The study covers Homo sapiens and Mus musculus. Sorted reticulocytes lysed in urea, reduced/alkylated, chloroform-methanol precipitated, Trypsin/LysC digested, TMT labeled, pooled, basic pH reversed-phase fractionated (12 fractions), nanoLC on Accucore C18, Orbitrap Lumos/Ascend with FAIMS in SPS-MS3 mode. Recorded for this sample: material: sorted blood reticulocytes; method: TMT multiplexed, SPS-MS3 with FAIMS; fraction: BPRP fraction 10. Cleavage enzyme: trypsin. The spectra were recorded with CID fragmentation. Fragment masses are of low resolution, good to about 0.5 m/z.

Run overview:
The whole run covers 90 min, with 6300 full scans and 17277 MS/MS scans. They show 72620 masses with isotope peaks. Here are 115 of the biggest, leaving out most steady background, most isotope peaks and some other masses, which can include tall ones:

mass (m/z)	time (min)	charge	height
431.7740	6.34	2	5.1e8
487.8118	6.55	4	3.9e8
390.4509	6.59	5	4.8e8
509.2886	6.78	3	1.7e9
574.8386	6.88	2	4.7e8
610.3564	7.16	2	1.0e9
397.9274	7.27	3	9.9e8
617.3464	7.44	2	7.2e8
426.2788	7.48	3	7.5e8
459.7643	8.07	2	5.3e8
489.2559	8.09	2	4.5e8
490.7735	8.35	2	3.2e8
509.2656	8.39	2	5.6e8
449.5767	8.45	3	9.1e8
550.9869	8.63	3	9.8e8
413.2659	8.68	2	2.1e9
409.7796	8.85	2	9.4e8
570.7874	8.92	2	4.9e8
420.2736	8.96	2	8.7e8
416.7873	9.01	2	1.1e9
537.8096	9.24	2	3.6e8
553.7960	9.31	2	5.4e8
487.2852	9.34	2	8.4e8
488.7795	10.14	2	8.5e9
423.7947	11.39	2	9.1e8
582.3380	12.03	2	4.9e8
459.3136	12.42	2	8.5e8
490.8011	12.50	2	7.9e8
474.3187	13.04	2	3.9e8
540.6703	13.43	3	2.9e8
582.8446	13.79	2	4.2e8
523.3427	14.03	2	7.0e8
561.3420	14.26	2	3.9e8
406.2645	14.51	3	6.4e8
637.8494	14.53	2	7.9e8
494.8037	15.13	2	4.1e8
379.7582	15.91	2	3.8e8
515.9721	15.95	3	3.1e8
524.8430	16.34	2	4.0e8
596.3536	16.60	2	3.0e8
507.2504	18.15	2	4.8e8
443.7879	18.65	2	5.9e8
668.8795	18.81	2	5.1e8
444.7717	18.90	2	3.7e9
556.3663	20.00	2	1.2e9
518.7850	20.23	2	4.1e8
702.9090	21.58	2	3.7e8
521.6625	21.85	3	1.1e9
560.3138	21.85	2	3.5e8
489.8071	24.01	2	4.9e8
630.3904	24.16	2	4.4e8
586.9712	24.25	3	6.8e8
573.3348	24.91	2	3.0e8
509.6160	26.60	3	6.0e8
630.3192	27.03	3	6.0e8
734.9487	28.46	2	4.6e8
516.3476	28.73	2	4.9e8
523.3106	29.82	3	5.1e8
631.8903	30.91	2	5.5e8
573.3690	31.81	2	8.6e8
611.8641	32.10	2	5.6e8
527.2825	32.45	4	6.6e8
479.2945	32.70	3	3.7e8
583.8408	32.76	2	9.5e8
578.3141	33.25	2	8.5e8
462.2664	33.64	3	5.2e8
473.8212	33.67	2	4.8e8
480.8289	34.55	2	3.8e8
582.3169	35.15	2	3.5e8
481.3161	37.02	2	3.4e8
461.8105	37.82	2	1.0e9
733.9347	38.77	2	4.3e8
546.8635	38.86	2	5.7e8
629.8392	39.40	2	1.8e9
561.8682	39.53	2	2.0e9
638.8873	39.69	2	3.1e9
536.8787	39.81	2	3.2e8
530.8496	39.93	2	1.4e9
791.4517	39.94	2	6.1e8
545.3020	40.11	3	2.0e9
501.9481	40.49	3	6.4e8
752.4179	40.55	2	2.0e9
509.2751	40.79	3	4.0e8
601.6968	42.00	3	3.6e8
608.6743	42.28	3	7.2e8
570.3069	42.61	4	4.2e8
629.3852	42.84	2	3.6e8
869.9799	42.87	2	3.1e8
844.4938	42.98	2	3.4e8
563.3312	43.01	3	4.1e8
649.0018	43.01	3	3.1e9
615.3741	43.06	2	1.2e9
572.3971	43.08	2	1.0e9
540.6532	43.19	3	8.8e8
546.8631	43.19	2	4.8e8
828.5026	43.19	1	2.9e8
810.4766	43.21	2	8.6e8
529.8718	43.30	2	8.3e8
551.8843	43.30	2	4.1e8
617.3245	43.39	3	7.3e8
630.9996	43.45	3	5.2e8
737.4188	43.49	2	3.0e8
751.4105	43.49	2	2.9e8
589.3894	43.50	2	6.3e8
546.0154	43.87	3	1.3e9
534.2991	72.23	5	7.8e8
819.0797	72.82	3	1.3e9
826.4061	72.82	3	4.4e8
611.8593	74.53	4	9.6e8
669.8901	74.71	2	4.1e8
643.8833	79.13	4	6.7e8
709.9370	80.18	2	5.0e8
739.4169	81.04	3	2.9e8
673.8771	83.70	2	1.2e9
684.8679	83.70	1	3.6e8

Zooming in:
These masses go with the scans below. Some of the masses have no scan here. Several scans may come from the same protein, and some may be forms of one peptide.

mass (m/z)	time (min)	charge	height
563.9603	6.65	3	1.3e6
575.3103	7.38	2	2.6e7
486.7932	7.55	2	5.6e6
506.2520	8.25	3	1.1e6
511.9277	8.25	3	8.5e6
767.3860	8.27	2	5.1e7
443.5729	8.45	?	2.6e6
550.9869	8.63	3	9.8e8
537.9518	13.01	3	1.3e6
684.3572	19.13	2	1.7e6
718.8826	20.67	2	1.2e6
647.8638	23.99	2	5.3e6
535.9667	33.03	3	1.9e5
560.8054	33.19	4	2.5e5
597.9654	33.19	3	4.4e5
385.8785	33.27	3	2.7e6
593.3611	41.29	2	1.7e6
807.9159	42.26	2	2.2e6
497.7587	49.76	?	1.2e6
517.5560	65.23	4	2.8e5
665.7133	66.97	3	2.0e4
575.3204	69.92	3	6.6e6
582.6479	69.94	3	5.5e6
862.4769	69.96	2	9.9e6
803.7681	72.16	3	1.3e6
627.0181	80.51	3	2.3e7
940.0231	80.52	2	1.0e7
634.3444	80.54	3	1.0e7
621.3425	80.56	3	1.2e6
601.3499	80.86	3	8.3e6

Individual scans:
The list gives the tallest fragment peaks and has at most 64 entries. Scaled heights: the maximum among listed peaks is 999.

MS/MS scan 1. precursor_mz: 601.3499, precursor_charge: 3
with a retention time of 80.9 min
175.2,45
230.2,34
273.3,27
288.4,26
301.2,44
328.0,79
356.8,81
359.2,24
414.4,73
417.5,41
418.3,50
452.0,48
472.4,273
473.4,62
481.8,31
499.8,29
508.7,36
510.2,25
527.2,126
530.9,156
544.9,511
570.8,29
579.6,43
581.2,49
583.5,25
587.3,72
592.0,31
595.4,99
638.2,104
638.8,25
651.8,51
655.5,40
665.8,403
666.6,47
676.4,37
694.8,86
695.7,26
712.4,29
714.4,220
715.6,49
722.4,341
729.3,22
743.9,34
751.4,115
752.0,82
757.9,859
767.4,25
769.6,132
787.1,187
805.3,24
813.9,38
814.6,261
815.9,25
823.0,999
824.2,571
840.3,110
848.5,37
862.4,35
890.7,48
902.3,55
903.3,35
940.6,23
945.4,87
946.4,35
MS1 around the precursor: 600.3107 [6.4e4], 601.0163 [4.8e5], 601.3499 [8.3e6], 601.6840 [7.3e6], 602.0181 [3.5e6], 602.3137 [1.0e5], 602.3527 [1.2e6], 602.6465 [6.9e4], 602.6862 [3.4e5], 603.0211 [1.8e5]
Candidate sequences:
1. (tmt)-ALIAGGGAPEIELALR plus a sodium ion in place of a proton (+21.982 Da), site not determined (prob. 90%)
From: T-complex protein 1 subunit delta (Cct4, P80315)
Ions assigned: 175.2 [y1], 273.3 [a1], 356.8 [b6++], 359.2 [y3], 414.4 [b2], 472.4 [y4], 473.4 [y4 13C], 481.8 [y8++], 527.2 [b3], 544.9 [b10++], 595.4 [prec-H2O+++], 638.2 [y13++], 655.5 [b5], 665.8 [b12++], 694.8 [y14++], 712.4 [b6], 714.4 [y6], 715.6 [y6 13C], 722.4 [b13++], 751.4 [y15++ or b7-H2O], 757.9 [b14++], 769.6 [b7], 814.6 [b15++], 840.3 [b8], 848.5 [y7-NH3]

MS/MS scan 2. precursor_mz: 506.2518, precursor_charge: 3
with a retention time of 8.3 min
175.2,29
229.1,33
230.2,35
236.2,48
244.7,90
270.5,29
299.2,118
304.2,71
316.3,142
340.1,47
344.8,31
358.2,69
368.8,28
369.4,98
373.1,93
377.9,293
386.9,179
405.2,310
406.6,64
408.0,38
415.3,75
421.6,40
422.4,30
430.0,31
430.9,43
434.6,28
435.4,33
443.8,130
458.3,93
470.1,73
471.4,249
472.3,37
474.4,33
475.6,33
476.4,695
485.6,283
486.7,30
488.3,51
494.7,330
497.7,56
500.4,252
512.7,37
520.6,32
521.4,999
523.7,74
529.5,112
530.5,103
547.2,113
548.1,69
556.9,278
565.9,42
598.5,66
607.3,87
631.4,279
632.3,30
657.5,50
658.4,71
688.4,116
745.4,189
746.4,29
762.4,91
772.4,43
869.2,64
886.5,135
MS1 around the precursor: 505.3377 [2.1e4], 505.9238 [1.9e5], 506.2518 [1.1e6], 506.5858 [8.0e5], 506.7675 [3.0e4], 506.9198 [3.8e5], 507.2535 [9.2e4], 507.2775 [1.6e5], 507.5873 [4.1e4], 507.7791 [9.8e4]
Candidate sequences:
1. (tmt)-QLC(cam)GGN(-nh3)QAATER (prob. 55%)
2. (tmt)-QLC(cam)GGNQ(-nh3)AATER (prob. 15%)
Same sequence; the site is what is uncertain.
From: Ran-binding protein 10 (Ranbp10, Q6VN19), if the peptide is right
Ions assigned under the best match: 175.2 [y1], 304.2 [y2], 316.3 [b3++], 358.2 [b1], 377.9 [y7-H2O++], 386.9 [y7++], 405.2 [y3], 415.3 [y8++], 443.8 [y9++], 458.3 [y4-H2O], 471.4 [b2], 472.3 [b2 13C], 476.4 [y4], 485.6 [b7++], 500.4 [prec-H2O+++], 521.4 [b8++], 547.2 [y5], 556.9 [b9++], 607.3 [b10++], 631.4 [b3], 632.3 [b3 13C], 658.4 [y6-NH3], 688.4 [b4], 745.4 [b5], 746.4 [b5 13C], 772.4 [y7], 886.5 [y9]

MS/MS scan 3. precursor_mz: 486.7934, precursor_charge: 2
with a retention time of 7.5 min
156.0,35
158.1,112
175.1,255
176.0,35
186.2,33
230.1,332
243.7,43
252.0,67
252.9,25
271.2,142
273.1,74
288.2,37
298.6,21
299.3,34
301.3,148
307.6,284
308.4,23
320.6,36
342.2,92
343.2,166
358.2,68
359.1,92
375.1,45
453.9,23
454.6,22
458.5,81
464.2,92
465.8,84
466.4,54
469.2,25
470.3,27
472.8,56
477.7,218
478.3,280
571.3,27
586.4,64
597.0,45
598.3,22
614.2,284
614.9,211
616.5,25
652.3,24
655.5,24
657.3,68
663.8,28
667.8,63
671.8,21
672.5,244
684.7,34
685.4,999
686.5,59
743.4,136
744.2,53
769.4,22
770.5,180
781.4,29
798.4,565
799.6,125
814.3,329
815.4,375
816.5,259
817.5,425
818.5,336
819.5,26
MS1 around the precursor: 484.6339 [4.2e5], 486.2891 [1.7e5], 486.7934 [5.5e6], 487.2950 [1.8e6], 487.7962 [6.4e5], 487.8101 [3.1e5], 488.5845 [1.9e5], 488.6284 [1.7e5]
Candidate sequences:
1. (tmt)-AGQQALR (prob. 98%)
From: Stalled ribosome sensor GCN1 (Gcn1, E9PVA8)
Ions assigned: 158.1 [y1-NH3], 175.1 [y1], 271.2 [y2-NH3], 273.1 [a1], 288.2 [y2], 301.3 [b1], 342.2 [y3-NH3], 358.2 [b2], 359.1 [y3], 458.5 [a3], 469.2 [b3-NH3], 470.3 [y4-NH3], 477.7 [prec-H2O++], 614.2 [b4], 672.5 [y6], 685.4 [b5], 686.5 [b5 13C], 781.4 [b6-NH3], 798.4 [b6], 799.6 [b6 13C]

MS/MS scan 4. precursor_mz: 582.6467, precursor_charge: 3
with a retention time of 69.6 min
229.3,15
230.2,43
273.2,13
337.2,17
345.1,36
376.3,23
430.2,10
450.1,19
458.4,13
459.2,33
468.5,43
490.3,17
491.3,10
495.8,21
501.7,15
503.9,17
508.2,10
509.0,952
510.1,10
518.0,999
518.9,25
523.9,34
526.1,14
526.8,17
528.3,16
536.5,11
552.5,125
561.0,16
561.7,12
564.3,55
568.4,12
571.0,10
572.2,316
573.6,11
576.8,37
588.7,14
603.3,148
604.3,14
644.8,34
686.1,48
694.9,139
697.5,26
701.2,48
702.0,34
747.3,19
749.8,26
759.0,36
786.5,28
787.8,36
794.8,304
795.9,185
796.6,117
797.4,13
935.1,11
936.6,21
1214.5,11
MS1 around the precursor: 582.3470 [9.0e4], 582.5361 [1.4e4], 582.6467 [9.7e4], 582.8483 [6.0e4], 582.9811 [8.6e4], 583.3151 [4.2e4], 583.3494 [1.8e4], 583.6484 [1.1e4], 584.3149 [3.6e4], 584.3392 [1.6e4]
Candidate sequences:
1. (tmt)-DIIAC(cam)GFDINK(tmt) + a sodium ion in place of a proton (+21.982 Da) (site open) (prob. 40%)
From: Tryptophan--tRNA ligase, cytoplasmic (Wars1, P32921), if the peptide is right
Ions assigned: 345.1 [b1], 376.3 [y1], 552.5 [y7++], 572.2 [b8++], 576.8 [prec-H2O+++], 603.3 [y3], 604.3 [y3 13C], 644.8 [y9++], 686.1 [b10++]

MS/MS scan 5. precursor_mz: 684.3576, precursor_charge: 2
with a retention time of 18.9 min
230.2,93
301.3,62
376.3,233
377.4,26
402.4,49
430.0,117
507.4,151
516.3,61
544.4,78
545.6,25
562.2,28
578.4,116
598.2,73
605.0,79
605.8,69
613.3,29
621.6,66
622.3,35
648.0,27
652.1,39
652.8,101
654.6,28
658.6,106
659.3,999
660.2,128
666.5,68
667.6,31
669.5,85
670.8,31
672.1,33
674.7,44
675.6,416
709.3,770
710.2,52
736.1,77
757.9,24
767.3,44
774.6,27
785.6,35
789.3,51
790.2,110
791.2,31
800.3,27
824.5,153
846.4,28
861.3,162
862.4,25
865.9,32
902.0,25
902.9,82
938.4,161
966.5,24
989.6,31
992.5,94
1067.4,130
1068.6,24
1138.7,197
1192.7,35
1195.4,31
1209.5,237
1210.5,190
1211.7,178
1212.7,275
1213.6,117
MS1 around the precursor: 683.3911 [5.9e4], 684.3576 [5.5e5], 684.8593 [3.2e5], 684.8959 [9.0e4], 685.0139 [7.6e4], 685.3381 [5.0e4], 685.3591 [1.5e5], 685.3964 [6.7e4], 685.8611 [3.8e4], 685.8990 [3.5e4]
Candidate sequences:
1. (tmt)-AENDMAMK(tmt) (prob. 99%)
From: Calmodulin-regulated spectrin-associated protein 2 (Camsap2, Q8C1B1)
Ions assigned: 301.3 [b1], 376.3 [y1], 377.4 [y1 13C], 402.4 [a2], 430.0 [b2], 507.4 [y2], 516.3 [a3], 544.4 [b3], 578.4 [y3], 659.3 [b4], 660.2 [b4 13C], 675.6 [prec-H2O++], 709.3 [y4], 710.2 [y4 13C], 790.2 [b5], 791.2 [b5 13C], 824.5 [y5], 861.3 [b6], 862.4 [b6 13C], 938.4 [y6], 992.5 [b7], 1067.4 [y7]

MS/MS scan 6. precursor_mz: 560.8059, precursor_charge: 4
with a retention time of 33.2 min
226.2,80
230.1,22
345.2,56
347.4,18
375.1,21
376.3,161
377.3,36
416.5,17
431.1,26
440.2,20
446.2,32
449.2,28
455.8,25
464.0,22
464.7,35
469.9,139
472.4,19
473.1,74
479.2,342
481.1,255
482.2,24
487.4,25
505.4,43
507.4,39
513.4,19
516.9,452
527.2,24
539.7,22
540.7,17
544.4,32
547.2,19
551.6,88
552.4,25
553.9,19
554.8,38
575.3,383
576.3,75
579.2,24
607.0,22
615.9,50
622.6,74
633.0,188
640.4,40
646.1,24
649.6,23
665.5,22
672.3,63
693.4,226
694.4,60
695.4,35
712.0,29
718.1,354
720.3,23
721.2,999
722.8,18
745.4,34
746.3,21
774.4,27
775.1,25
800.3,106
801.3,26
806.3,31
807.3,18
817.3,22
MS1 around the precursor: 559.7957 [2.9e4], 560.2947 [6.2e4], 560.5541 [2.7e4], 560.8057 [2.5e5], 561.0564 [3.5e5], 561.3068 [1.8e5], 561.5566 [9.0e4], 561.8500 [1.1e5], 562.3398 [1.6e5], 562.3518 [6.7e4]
Candidate sequences:
1. DTEPK(tmt)PLEGTHLMGEK(tmt) (prob. 99%)
From: Ferroportin (Slc40a1, Q9JHI9)
Ions assigned: 376.3 [y1], 377.3 [y1 13C], 479.2 [b11+++], 481.1 [y11+++], 505.4 [y2], 516.9 [b12+++], 544.4 [y3-H2O], 551.6 [y8++], 615.9 [y9++], 693.4 [y4], 694.4 [y4 13C], 718.1 [b11++], 721.2 [y11++], 800.3 [b5], 801.3 [b5 13C], 806.3 [y5], 807.3 [y5 13C]

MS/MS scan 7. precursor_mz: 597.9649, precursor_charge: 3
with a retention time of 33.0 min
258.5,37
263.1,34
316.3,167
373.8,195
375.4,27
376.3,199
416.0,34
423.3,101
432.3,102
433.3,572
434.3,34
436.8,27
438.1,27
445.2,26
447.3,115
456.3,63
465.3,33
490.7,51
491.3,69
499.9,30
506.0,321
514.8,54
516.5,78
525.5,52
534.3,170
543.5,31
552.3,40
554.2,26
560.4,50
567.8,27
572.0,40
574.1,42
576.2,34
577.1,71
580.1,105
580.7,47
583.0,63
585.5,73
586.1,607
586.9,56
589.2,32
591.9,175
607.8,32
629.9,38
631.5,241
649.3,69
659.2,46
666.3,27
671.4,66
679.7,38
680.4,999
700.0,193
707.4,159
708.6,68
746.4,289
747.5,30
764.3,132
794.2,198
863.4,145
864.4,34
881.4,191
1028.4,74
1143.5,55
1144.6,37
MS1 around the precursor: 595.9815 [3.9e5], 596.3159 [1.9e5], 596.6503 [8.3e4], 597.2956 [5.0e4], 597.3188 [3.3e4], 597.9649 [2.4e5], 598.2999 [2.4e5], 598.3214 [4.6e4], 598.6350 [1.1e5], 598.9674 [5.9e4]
Candidate sequences:
1. (tmt)-SQDFSSFDDTGK(tmt) (prob. 99%)
From: Protein NEDD1 (Nedd1, P33215)
Ions assigned: 376.3 [y1], 432.3 [b6-H2O++], 433.3 [y2], 434.3 [y2 13C], 445.2 [b2], 447.3 [y6-H2O++], 456.3 [y6++], 499.9 [y7++], 506.0 [b7-H2O++], 514.8 [b7++], 534.3 [y3], 560.4 [b3], 591.9 [prec-H2O+++], 629.9 [b9++], 649.3 [y4], 680.4 [b10++], 700.0 [b11-H2O++], 707.4 [b4], 746.4 [y5-H2O], 747.5 [y5-H2O 13C], 764.3 [y5], 794.2 [b5], 863.4 [b6-H2O], 881.4 [b6], 1028.4 [b7], 1143.5 [b8], 1144.6 [b8 13C]

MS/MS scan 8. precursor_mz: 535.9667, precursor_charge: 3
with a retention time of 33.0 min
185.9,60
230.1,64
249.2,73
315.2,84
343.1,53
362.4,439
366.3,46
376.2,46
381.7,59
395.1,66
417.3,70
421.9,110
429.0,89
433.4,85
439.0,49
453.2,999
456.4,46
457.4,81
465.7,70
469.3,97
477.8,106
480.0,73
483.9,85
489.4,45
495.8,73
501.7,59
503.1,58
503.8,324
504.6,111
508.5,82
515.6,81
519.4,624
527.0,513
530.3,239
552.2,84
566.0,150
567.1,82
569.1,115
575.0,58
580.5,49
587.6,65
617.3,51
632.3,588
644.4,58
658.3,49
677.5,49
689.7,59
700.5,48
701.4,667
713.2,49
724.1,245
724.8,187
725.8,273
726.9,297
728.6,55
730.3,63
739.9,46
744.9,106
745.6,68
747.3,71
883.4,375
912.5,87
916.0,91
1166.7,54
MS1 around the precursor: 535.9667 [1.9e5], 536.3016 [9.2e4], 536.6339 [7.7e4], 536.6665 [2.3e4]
Candidate sequences: none found

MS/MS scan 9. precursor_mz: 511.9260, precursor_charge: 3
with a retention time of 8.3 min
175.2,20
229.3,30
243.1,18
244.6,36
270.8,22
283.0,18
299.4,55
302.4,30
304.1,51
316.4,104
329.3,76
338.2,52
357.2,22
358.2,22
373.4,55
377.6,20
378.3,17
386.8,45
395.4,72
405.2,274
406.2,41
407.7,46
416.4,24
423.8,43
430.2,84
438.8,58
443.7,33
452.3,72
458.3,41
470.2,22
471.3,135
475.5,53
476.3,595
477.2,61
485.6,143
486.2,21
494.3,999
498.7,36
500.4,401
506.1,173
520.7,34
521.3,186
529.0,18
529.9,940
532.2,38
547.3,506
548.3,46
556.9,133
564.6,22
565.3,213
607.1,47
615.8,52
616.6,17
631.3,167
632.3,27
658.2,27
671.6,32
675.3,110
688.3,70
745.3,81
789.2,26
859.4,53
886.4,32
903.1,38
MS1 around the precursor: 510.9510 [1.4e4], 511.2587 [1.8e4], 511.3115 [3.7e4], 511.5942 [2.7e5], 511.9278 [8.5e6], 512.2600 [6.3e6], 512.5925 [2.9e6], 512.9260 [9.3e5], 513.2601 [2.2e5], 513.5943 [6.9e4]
Candidate sequences:
1. (tmt)-QLC(cam)GGNQAATER (prob. 99%)
From: Ran-binding protein 10 (Ranbp10, Q6VN19)
Ions assigned: 175.2 [y1], 304.1 [y2], 316.4 [b3++], 338.2 [y6++], 405.2 [y3], 406.2 [y3 13C], 423.8 [y8++], 430.2 [b6++], 452.3 [y9++], 458.3 [y4-H2O], 471.3 [b2], 476.3 [y4], 477.2 [y4 13C], 494.3 [b7++], 506.1 [prec-H2O+++], 529.9 [b8++], 532.2 [y10++], 547.3 [y5], 548.3 [y5 13C], 565.3 [b9++], 615.8 [b10++], 631.3 [b3], 632.3 [b3 13C], 675.3 [y6], 688.3 [b4], 745.3 [b5], 859.4 [b6]

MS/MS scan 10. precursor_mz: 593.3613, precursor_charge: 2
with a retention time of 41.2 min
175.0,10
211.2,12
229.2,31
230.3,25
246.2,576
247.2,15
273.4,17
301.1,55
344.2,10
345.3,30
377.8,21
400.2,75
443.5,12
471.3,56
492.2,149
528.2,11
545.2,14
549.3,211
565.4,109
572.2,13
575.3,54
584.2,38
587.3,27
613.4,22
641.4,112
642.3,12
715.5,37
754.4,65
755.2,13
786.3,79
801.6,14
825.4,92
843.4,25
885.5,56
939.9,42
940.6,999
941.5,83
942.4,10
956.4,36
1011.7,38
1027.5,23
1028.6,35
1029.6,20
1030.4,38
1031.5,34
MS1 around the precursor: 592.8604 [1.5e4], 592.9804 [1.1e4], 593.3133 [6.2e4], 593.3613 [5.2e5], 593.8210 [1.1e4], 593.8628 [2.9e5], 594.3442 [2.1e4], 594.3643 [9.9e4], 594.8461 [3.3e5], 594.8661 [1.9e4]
Candidate sequences:
1. (tmt)-AVAGLLADAR (prob. 99%)
From: Proteasome subunit alpha type-3 (Psma3, O70435)
Ions assigned: 229.2 [y2-NH3], 246.2 [y2], 301.1 [b1], 400.2 [b2], 471.3 [b3], 584.2 [prec-H2O++], 613.4 [a5], 641.4 [b5], 642.3 [b5 13C], 715.5 [y7], 754.4 [b6], 755.2 [b6 13C], 786.3 [y8], 825.4 [b7], 885.5 [y9], 940.6 [b8], 941.5 [b8 13C], 1011.7 [b9]

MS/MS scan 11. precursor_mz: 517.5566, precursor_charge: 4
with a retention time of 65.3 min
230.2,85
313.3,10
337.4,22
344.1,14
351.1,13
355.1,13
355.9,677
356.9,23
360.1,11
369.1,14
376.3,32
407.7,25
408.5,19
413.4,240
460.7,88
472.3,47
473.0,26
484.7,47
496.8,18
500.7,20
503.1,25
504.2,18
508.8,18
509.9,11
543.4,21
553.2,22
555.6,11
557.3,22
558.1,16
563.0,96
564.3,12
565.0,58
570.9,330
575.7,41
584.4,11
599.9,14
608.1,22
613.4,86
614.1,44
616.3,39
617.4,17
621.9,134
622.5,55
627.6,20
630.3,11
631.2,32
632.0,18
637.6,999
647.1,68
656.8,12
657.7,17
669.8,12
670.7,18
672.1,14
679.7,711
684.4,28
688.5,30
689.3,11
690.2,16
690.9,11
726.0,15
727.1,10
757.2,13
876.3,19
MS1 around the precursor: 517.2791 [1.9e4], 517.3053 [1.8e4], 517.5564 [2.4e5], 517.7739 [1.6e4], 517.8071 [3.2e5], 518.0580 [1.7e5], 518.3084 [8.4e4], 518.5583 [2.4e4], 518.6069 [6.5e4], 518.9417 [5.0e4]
Candidate sequences:
1. (tmt)-NK(tmt)LEGLEDALQK(tmt) with a sodium ion in place of a proton (+21.982 Da) (unlocalised) (prob. 40%)
From: Keratin, type II cytoskeletal 6A (KRT6A, P02538, Homo sapiens) (or a close relative), a common contaminant, if the peptide is right
Ions assigned: 376.3 [y1], 407.7 [b3++], 413.4 [y5++], 472.3 [b4++], 557.3 [b6++], 563.0 [y8++], 613.4 [b7-NH3++ or b7-H2O++], 621.9 [b7++], 688.5 [y4], 689.3 [y4 13C]

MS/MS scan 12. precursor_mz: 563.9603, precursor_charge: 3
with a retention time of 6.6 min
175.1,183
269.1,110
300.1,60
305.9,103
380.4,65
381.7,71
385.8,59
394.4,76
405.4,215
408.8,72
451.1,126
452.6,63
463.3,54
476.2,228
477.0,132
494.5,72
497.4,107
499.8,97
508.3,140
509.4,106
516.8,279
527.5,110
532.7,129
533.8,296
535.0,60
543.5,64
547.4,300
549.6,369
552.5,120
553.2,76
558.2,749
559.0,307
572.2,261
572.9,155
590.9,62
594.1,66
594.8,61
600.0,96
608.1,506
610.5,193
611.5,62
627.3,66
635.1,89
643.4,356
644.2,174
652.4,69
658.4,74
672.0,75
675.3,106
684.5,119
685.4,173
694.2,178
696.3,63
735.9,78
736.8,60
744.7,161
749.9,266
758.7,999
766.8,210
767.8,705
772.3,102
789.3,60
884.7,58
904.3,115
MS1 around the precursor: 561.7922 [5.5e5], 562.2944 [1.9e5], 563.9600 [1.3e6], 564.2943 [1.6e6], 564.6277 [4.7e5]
Against scan 9, this peptide measures about 156.10 Da heavier. Shared peaks include scan 9's y1, y3, y4, y5 and y6. Moved by the same mass, divided by the ion's charge: that scan's b2 to 627.3 (b3 here), b3++ to 394.4 (b4++ here), b6++ to 508.3 (b7++ here), b7++ to 572.2 (b8++ here), b8++ to 608.1 (b9++ here).
Candidate sequences:
1. (tmt)-RQLC(cam)GGNQAATER (prob. 99%)
From: Ran-binding protein 10 (Ranbp10, Q6VN19)
Ions assigned: 175.1 [y1], 394.4 [b4++], 405.4 [y3], 476.2 [y4], 497.4 [b2-NH3], 508.3 [b7++], 532.7 [y10++], 547.4 [y5], 558.2 [prec-H2O+++], 572.2 [b8++], 608.1 [b9++], 610.5 [b3-NH3], 611.5 [b3-NH3 13C], 627.3 [b3], 643.4 [b10++], 658.4 [y6-NH3], 675.3 [y6], 694.2 [b11++], 758.7 [b12++], 789.3 [y7]

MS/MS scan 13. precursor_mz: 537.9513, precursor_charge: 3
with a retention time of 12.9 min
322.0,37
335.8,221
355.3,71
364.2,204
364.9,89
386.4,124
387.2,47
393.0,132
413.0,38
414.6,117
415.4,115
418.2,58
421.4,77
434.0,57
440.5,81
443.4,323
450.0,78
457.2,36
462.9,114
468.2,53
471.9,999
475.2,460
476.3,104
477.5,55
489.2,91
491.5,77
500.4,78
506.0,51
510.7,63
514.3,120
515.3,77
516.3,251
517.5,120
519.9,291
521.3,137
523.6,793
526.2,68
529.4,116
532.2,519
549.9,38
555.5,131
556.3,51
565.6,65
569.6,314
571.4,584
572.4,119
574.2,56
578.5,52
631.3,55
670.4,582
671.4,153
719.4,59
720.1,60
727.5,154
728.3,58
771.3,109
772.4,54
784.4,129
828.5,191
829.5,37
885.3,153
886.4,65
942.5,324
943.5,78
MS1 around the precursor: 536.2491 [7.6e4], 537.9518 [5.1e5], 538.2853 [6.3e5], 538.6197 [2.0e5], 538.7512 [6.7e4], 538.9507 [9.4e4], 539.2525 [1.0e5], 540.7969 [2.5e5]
Candidate sequences: not identified

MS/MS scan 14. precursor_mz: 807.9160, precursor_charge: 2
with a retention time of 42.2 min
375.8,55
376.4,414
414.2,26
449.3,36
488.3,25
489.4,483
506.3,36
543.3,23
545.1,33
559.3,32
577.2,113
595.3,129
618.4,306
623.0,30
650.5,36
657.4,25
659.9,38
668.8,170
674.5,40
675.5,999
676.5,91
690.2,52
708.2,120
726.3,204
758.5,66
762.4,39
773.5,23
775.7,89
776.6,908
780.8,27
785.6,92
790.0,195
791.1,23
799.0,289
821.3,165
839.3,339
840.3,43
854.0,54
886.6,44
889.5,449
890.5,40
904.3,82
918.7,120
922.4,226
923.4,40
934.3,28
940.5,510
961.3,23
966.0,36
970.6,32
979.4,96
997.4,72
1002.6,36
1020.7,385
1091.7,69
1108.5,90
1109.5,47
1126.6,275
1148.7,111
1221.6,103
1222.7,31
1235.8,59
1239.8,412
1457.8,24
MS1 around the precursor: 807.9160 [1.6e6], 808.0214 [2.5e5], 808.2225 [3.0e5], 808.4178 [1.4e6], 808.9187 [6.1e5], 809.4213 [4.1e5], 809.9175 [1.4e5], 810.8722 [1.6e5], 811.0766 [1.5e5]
Candidate sequences:
1. DYTSGAMLTGELK(tmt) (prob. 99%)
From: Tryptophan--tRNA ligase, cytoplasmic (Wars1, P32921)
Ions assigned: 376.4 [y1], 449.3 [b4-H2O], 489.4 [y2], 506.3 [b5-H2O], 577.2 [b6-H2O], 595.3 [b6], 618.4 [y3], 657.4 [y4-H2O], 668.8 [y11++], 675.5 [y4], 676.5 [y4 13C], 708.2 [b7-H2O], 726.3 [b7], 758.5 [y5-H2O], 776.6 [y5], 799.0 [prec-H2O++], 821.3 [b8-H2O], 889.5 [y6], 890.5 [y6 13C], 922.4 [b9-H2O], 923.4 [b9-H2O 13C], 940.5 [b9], 979.4 [b10-H2O], 997.4 [b10], 1002.6 [y7-H2O], 1020.7 [y7], 1091.7 [y8], 1108.5 [b11-H2O], 1109.5 [b11-H2O 13C], 1126.6 [b11], 1148.7 [y9], 1221.6 [b12-H2O], 1222.7 [b12-H2O 13C], 1235.8 [y10], 1239.8 [b12]

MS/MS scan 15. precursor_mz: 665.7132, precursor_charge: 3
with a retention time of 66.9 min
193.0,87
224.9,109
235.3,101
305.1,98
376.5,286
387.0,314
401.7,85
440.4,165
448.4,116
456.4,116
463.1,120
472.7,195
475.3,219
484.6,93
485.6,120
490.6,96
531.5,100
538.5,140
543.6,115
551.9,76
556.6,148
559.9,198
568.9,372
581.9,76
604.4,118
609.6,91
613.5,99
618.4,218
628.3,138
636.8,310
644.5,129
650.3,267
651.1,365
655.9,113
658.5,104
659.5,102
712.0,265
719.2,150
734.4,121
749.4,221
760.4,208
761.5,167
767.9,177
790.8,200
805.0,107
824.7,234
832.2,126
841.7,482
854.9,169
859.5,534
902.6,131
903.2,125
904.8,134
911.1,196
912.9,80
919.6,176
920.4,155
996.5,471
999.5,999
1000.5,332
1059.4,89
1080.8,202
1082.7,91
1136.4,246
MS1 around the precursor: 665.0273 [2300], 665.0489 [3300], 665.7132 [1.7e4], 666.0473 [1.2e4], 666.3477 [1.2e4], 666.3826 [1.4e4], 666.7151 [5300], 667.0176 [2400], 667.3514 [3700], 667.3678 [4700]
Candidate sequences:
1. (tmt)-TTVQLSHPAAMELVLR (prob. 99%)
From: Kinesin-like protein KIF13A (Kif13a, Q9EQW7)
Ions assigned: 387.0 [y3 or b5++], 531.5 [b3], 538.5 [b8-H2O++], 568.9 [y10++], 618.4 [b10++], 760.4 [y6], 805.0 [b13++], 854.9 [b14++], 859.5 [b6], 911.1 [b15++], 996.5 [b7], 999.5 [y9], 1000.5 [y9 13C], 1136.4 [y10]

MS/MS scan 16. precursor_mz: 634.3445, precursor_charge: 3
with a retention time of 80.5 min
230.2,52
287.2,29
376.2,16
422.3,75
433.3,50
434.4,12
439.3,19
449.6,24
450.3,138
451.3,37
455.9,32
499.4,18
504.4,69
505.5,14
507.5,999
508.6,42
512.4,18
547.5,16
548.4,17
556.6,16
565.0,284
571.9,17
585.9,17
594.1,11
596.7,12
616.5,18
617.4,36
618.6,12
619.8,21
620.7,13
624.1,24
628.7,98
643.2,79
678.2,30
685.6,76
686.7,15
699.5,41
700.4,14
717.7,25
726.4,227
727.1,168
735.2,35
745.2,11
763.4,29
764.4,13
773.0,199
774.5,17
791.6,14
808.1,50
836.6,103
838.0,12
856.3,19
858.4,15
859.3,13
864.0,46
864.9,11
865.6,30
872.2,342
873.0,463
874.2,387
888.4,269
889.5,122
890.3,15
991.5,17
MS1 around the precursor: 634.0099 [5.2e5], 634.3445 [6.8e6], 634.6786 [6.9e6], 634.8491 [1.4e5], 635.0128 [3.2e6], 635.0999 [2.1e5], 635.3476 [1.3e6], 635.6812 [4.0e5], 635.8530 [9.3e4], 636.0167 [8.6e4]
Candidate sequences:
1. (tmt)-GYPPEDIFNLAGK(tmt) + a sodium ion in place of a proton (+21.982 Da) (site open) (prob. 90%)
From: N-acetylneuraminate-9-phosphate synthase (Nans, Q99J77)
Ions assigned: 287.2 [b1], 422.3 [a2], 433.3 [y2], 434.4 [y2 13C], 450.3 [b2], 451.3 [b2 13C], 455.9 [b6++], 504.4 [y3], 505.5 [y3 13C], 565.0 [y8++], 617.4 [y4], 628.7 [prec-H2O+++], 678.2 [y10++], 699.5 [b10++], 726.4 [y11++], 735.2 [b11++], 763.4 [b12++], 808.1 [y12++]

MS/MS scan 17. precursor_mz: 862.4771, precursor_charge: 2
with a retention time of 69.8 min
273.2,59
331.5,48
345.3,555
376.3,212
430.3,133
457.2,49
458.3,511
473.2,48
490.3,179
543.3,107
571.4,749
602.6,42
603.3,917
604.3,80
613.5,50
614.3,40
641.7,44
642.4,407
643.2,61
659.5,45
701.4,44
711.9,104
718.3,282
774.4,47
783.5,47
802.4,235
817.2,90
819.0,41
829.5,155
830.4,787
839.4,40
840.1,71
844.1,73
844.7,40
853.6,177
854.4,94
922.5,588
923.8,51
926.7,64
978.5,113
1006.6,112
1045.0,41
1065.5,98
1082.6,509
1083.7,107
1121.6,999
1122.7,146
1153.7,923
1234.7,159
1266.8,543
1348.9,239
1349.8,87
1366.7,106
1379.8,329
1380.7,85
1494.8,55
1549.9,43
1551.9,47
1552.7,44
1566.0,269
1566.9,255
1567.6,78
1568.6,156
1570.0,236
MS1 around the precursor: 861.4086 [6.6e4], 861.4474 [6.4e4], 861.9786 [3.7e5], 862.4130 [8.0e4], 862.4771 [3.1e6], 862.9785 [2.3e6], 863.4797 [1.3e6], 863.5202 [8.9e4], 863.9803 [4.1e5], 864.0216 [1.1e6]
Candidate sequences:
1. (tmt)-DIIAC(cam)GFDINK(tmt) (prob. 99%)
From: Tryptophan--tRNA ligase, cytoplasmic (Wars1, P32921)
Ions assigned: 345.3 [b1], 376.3 [y1], 430.3 [a2], 458.3 [b2], 473.2 [y2-NH3], 490.3 [y2], 543.3 [a3], 571.4 [b3], 603.3 [y3], 604.3 [y3 13C], 642.4 [b4], 643.2 [b4 13C], 701.4 [y4-NH3], 718.3 [y4], 774.4 [a5], 802.4 [b5], 853.6 [prec-H2O++], 922.5 [y6], 978.5 [a7], 1006.6 [b7], 1065.5 [y7-NH3], 1082.6 [y7], 1083.7 [y7 13C], 1121.6 [b8], 1122.7 [b8 13C], 1153.7 [y8], 1234.7 [b9], 1266.8 [y9], 1379.8 [y10], 1380.7 [y10 13C]

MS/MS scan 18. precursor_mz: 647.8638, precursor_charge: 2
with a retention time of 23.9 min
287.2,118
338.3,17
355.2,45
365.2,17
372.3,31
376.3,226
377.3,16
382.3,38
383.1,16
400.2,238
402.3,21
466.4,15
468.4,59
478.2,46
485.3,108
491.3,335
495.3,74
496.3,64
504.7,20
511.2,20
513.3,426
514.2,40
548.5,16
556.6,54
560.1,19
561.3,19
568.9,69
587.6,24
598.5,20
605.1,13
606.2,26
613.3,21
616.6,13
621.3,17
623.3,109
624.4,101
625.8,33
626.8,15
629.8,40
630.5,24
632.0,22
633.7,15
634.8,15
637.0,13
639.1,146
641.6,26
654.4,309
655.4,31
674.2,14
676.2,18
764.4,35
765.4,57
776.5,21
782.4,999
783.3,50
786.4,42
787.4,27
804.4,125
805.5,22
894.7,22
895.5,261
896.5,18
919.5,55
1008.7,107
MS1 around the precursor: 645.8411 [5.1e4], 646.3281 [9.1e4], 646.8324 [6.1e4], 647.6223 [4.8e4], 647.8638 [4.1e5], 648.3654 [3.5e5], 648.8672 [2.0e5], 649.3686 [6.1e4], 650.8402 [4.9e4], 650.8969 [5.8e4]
Candidate sequences:
1. TGQLIQYDK(tmt) (prob. 99%)
From: Probable E3 ubiquitin-protein ligase HERC4 (Herc4, Q6PAV2)
Ions assigned: 287.2 [b3], 372.3 [a4], 376.3 [y1], 377.3 [y1 13C], 382.3 [b4-H2O], 400.2 [b4], 485.3 [a5], 491.3 [y2], 495.3 [b5-H2O], 513.3 [b5], 514.2 [b5 13C], 568.9 [y7++], 623.3 [b6-H2O], 639.1 [prec-H2O++], 654.4 [y3], 655.4 [y3 13C], 764.4 [y4-H2O], 765.4 [y4-NH3], 776.5 [a7], 782.4 [y4], 783.3 [y4 13C], 786.4 [b7-H2O], 804.4 [b7], 805.5 [b7 13C], 895.5 [y5], 896.5 [y5 13C], 919.5 [b8], 1008.7 [y6]

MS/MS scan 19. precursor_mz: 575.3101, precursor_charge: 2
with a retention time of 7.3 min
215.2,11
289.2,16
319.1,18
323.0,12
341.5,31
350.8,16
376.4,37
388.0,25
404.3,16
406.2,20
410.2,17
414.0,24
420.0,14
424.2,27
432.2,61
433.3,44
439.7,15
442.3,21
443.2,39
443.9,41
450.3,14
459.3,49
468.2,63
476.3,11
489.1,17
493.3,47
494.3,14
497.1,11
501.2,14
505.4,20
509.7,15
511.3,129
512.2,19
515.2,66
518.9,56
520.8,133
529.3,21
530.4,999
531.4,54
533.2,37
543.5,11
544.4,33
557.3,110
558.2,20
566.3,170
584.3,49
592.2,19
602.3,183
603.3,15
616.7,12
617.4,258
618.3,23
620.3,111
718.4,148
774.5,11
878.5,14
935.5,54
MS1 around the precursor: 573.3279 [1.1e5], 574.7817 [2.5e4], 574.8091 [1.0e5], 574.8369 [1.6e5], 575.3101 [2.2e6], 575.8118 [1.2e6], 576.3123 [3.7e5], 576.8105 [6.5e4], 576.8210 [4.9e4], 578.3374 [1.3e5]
Candidate sequences:
1. ITGC(cam)TSPGK(tmt) (prob. 99%)
From: T-complex protein 1 subunit delta (Cct4, P80315)
Ions assigned: 376.4 [y1], 432.2 [b4], 433.3 [y2], 459.3 [y7-H2O++], 468.2 [y7++], 515.2 [b5-H2O], 518.9 [y8++], 530.4 [y3], 531.4 [y3 13C], 533.2 [b5], 566.3 [prec-H2O++], 602.3 [b6-H2O], 603.3 [b6-H2O 13C], 617.4 [y4], 618.3 [y4 13C], 620.3 [b6], 718.4 [y5], 935.5 [y7]

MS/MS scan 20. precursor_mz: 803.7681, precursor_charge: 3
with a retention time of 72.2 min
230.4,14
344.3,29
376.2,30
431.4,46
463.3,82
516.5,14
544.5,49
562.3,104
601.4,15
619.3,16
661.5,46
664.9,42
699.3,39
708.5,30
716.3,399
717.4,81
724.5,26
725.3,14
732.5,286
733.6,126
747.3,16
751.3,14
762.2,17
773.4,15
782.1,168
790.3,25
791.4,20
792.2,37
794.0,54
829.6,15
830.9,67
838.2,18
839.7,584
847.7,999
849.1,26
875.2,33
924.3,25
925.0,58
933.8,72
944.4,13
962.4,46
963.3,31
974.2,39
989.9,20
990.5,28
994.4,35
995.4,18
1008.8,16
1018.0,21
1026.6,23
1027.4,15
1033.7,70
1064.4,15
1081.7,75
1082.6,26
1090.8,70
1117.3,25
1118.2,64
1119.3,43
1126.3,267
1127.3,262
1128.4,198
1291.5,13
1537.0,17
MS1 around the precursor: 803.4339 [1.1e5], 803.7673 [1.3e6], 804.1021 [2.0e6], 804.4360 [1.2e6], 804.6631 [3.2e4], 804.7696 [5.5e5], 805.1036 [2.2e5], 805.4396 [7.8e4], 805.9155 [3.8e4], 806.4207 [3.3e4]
Candidate sequences:
1. (tmt)-NSLGDMFSPIRDDAVVSK(tmt) (prob. 99%)
From: Protein NEDD1 (Nedd1, P33215)
Ions assigned: 344.3 [b1], 376.2 [y1], 431.4 [b2], 463.3 [y2], 562.3 [y3], 601.4 [b4], 661.5 [y4], 664.9 [y10++], 708.5 [y11++], 716.3 [b5], 717.4 [b5 13C], 724.5 [b11++], 732.5 [y5], 733.6 [y5 13C], 782.1 [y12++ or b12++], 839.7 [b13++], 847.7 [y13++ or y6], 875.2 [b14++], 933.8 [y15++], 962.4 [y7], 963.3 [y7 13C], 974.2 [b16++], 994.4 [b7], 995.4 [b7 13C], 1033.7 [y17++], 1081.7 [b8], 1082.6 [b8 13C]

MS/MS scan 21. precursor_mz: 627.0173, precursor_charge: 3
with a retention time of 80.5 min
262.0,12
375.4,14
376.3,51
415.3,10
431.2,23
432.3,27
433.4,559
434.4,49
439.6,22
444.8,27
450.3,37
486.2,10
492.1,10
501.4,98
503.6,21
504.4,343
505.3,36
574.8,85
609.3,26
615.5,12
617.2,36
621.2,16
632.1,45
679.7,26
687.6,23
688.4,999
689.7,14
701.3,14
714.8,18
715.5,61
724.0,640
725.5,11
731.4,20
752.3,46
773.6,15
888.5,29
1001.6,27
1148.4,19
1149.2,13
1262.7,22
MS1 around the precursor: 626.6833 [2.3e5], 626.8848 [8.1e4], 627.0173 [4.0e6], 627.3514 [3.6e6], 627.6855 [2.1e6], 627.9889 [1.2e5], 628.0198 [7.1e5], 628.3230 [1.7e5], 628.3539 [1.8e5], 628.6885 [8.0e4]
Compared with scan 16, this peptide measures about 21.98 Da lighter. Recurring here: that scan's b2, y2 and y3. Moved by the same mass, divided by the ion's charge: scan 16's b6++ to 444.8, b10++ to 688.4, b11++ to 724.0, b12++ to 752.3.
Candidate sequences:
1. (tmt)-GYPPEDIFNLAGK(tmt) (prob. 99%)
From: N-acetylneuraminate-9-phosphate synthase (Nans, Q99J77)
Ions assigned: 376.3 [y1], 432.3 [b2-H2O], 433.4 [y2], 434.4 [y2 13C], 444.8 [b6++], 450.3 [b2], 501.4 [b7++], 504.4 [y3], 505.3 [y3 13C], 574.8 [b8++], 609.3 [y9-H2O++], 632.1 [b9++], 688.4 [b10++], 724.0 [b11++], 731.4 [y5], 752.3 [b12++], 888.5 [b6], 1001.6 [b7], 1262.7 [b9]

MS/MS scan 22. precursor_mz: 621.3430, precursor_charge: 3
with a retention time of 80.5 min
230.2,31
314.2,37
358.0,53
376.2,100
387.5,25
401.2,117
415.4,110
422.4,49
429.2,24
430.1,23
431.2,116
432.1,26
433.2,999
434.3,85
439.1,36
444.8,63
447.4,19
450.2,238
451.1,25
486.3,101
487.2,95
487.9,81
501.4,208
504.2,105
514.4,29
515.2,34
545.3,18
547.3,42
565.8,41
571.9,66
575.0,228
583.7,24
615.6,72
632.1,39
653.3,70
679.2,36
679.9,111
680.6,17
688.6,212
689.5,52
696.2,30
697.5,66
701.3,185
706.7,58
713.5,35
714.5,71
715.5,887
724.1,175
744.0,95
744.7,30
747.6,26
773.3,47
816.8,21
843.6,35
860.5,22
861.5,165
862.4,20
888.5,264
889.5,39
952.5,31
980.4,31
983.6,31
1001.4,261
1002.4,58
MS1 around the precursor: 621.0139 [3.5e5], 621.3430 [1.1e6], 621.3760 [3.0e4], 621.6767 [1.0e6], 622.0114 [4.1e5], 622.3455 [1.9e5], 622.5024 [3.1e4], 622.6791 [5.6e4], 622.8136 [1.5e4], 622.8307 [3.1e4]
Relative to scan 21, the neutral mass is about 17.02 Da lighter. Recurring here: scan 21's b6, b6++, b7, b7++, b8++, y1, y2 and y3. Moved by the same mass, divided by the ion's charge: that scan's b10++ to 679.9, b11++ to 715.5, b12++ to 744.0, y5 to 714.5.
Candidate sequences:
1. (tmt)-GYPPEDIFN(-nh3)LAGK(tmt) (prob. 70%)
From: N-acetylneuraminate-9-phosphate synthase (Nans, Q99J77), if the peptide is right
Ions assigned: 376.2 [y1], 431.2 [y6++], 433.2 [y2], 434.3 [y2 13C], 444.8 [b6++], 450.2 [b2], 451.1 [b2 13C], 486.3 [y3-H2O], 487.9 [y7++], 501.4 [b7++], 504.2 [y3], 547.3 [b3], 575.0 [b8++], 679.9 [b10++], 714.5 [y5], 715.5 [b11++], 744.0 [b12++], 773.3 [b5], 861.5 [y6], 862.4 [y6 13C], 888.5 [b6], 889.5 [b6 13C], 1001.4 [b7], 1002.4 [b7 13C]

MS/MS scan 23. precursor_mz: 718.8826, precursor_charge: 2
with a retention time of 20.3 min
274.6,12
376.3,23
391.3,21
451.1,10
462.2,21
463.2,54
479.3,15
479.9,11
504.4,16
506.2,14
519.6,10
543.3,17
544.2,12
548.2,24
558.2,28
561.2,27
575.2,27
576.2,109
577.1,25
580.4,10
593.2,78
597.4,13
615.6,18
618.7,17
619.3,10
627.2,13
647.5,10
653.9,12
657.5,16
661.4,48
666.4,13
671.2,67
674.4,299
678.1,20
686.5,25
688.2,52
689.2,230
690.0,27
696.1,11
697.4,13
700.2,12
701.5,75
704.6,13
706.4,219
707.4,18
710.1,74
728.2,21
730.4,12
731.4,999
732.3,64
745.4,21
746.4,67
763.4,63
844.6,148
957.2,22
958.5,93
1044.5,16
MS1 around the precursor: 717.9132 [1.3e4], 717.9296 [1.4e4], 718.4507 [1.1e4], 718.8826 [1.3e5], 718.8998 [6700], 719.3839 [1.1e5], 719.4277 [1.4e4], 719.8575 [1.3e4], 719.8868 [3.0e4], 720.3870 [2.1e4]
Candidate sequences:
1. LSDYNIGPNSK(tmt) (prob. 99%)
From: Ubiquitin-like protein 4A (Ubl4a, P21126)
Ions assigned: 376.3 [y1], 462.2 [b4-NH3], 463.2 [y2], 575.2 [b5-H2O], 576.2 [b5-NH3], 577.1 [b5-NH3 13C], 593.2 [b5], 674.4 [y4], 689.2 [b6-NH3], 690.0 [b6-NH3 13C], 706.4 [b6], 707.4 [b6 13C], 710.1 [prec-H2O++], 731.4 [y5], 732.3 [y5 13C], 745.4 [b7-H2O], 746.4 [b7-NH3], 763.4 [b7], 844.6 [y6], 958.5 [y7]

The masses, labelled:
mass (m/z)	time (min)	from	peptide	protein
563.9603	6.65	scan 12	(tmt)-RQLC(cam)GGNQAATER	Ranbp10
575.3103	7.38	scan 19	ITGC(cam)TSPGK(tmt)	Cct4
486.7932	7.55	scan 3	(tmt)-AGQQALR	Gcn1
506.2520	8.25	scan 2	(tmt)-QLC(cam)GGN(-nh3)QAATER (uncertain)	Ranbp10, if the peptide is right
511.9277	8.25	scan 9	(tmt)-QLC(cam)GGNQAATER	Ranbp10
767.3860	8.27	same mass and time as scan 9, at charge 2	(tmt)-QLC(cam)GGNQAATER	Ranbp10
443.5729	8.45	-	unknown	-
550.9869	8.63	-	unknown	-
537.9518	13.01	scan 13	unknown	-
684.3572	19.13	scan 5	(tmt)-AENDMAMK(tmt)	Camsap2
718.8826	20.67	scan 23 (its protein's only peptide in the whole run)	LSDYNIGPNSK(tmt)	Ubl4a (rests on one peptide)
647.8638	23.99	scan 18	TGQLIQYDK(tmt)	Herc4
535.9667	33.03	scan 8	unknown	-
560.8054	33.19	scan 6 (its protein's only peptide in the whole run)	DTEPK(tmt)PLEGTHLMGEK(tmt)	Slc40a1 (rests on one peptide)
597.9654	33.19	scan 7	(tmt)-SQDFSSFDDTGK(tmt)	Nedd1
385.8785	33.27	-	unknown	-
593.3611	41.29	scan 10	(tmt)-AVAGLLADAR	Psma3
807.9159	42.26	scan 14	DYTSGAMLTGELK(tmt)	Wars1
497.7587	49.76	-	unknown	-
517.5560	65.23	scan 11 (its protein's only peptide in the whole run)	(tmt)-NK(tmt)LEGLEDALQK(tmt) with a sodium ion in place of a proton (+21.982 Da); the site is not settled (only a guess)	KRT6A of Homo sapiens (or a close relative), a contaminant, if the peptide is right (rests on one peptide)
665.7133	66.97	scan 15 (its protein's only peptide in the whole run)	(tmt)-TTVQLSHPAAMELVLR	Kif13a (rests on one peptide)
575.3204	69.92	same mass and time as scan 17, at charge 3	(tmt)-DIIAC(cam)GFDINK(tmt)	Wars1
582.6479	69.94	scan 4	(tmt)-DIIAC(cam)GFDINK(tmt) with a sodium ion in place of a proton (+21.982 Da); the site is not settled (only a guess)	Wars1, if the peptide is right
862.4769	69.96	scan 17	(tmt)-DIIAC(cam)GFDINK(tmt)	Wars1
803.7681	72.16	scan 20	(tmt)-NSLGDMFSPIRDDAVVSK(tmt)	Nedd1
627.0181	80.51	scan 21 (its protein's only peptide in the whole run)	(tmt)-GYPPEDIFNLAGK(tmt)	Nans (rests on one peptide)
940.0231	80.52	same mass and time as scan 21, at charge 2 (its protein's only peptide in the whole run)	(tmt)-GYPPEDIFNLAGK(tmt)	Nans (rests on one peptide)
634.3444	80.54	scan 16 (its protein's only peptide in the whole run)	(tmt)-GYPPEDIFNLAGK(tmt) and a sodium ion in place of a proton (+21.982 Da), position not fixed by the fragments	Nans (rests on one peptide)
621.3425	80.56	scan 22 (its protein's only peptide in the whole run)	(tmt)-GYPPEDIFN(-nh3)LAGK(tmt) (uncertain)	Nans, if the peptide is right (rests on one peptide)
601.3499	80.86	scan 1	(tmt)-ALIAGGGAPEIELALR plus a sodium ion in place of a proton (+21.982 Da), site not determined	Cct4

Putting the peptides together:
- Scans 1 and 19: 2 peptides of T-complex protein 1 subunit delta (Cct4, P80315). These scans cover residues 376-384 and 420-435 of its 539 residues.
- Scans 7 and 20: 2 peptides of Protein NEDD1 (Nedd1, P33215). These scans cover residues 392-421 of its 660 residues.
- Scans 9 and 12: 2 peptides of Ran-binding protein 10 (Ranbp10, Q6VN19). These scans cover residues 498-510 of its 620 residues. Scan 2 may belong here too.
- Scans 14 and 17: 2 peptides of Tryptophan--tRNA ligase, cytoplasmic (Wars1, P32921). These scans cover residues 225-235 and 423-435 of its 481 residues. Scan 4 may belong here too.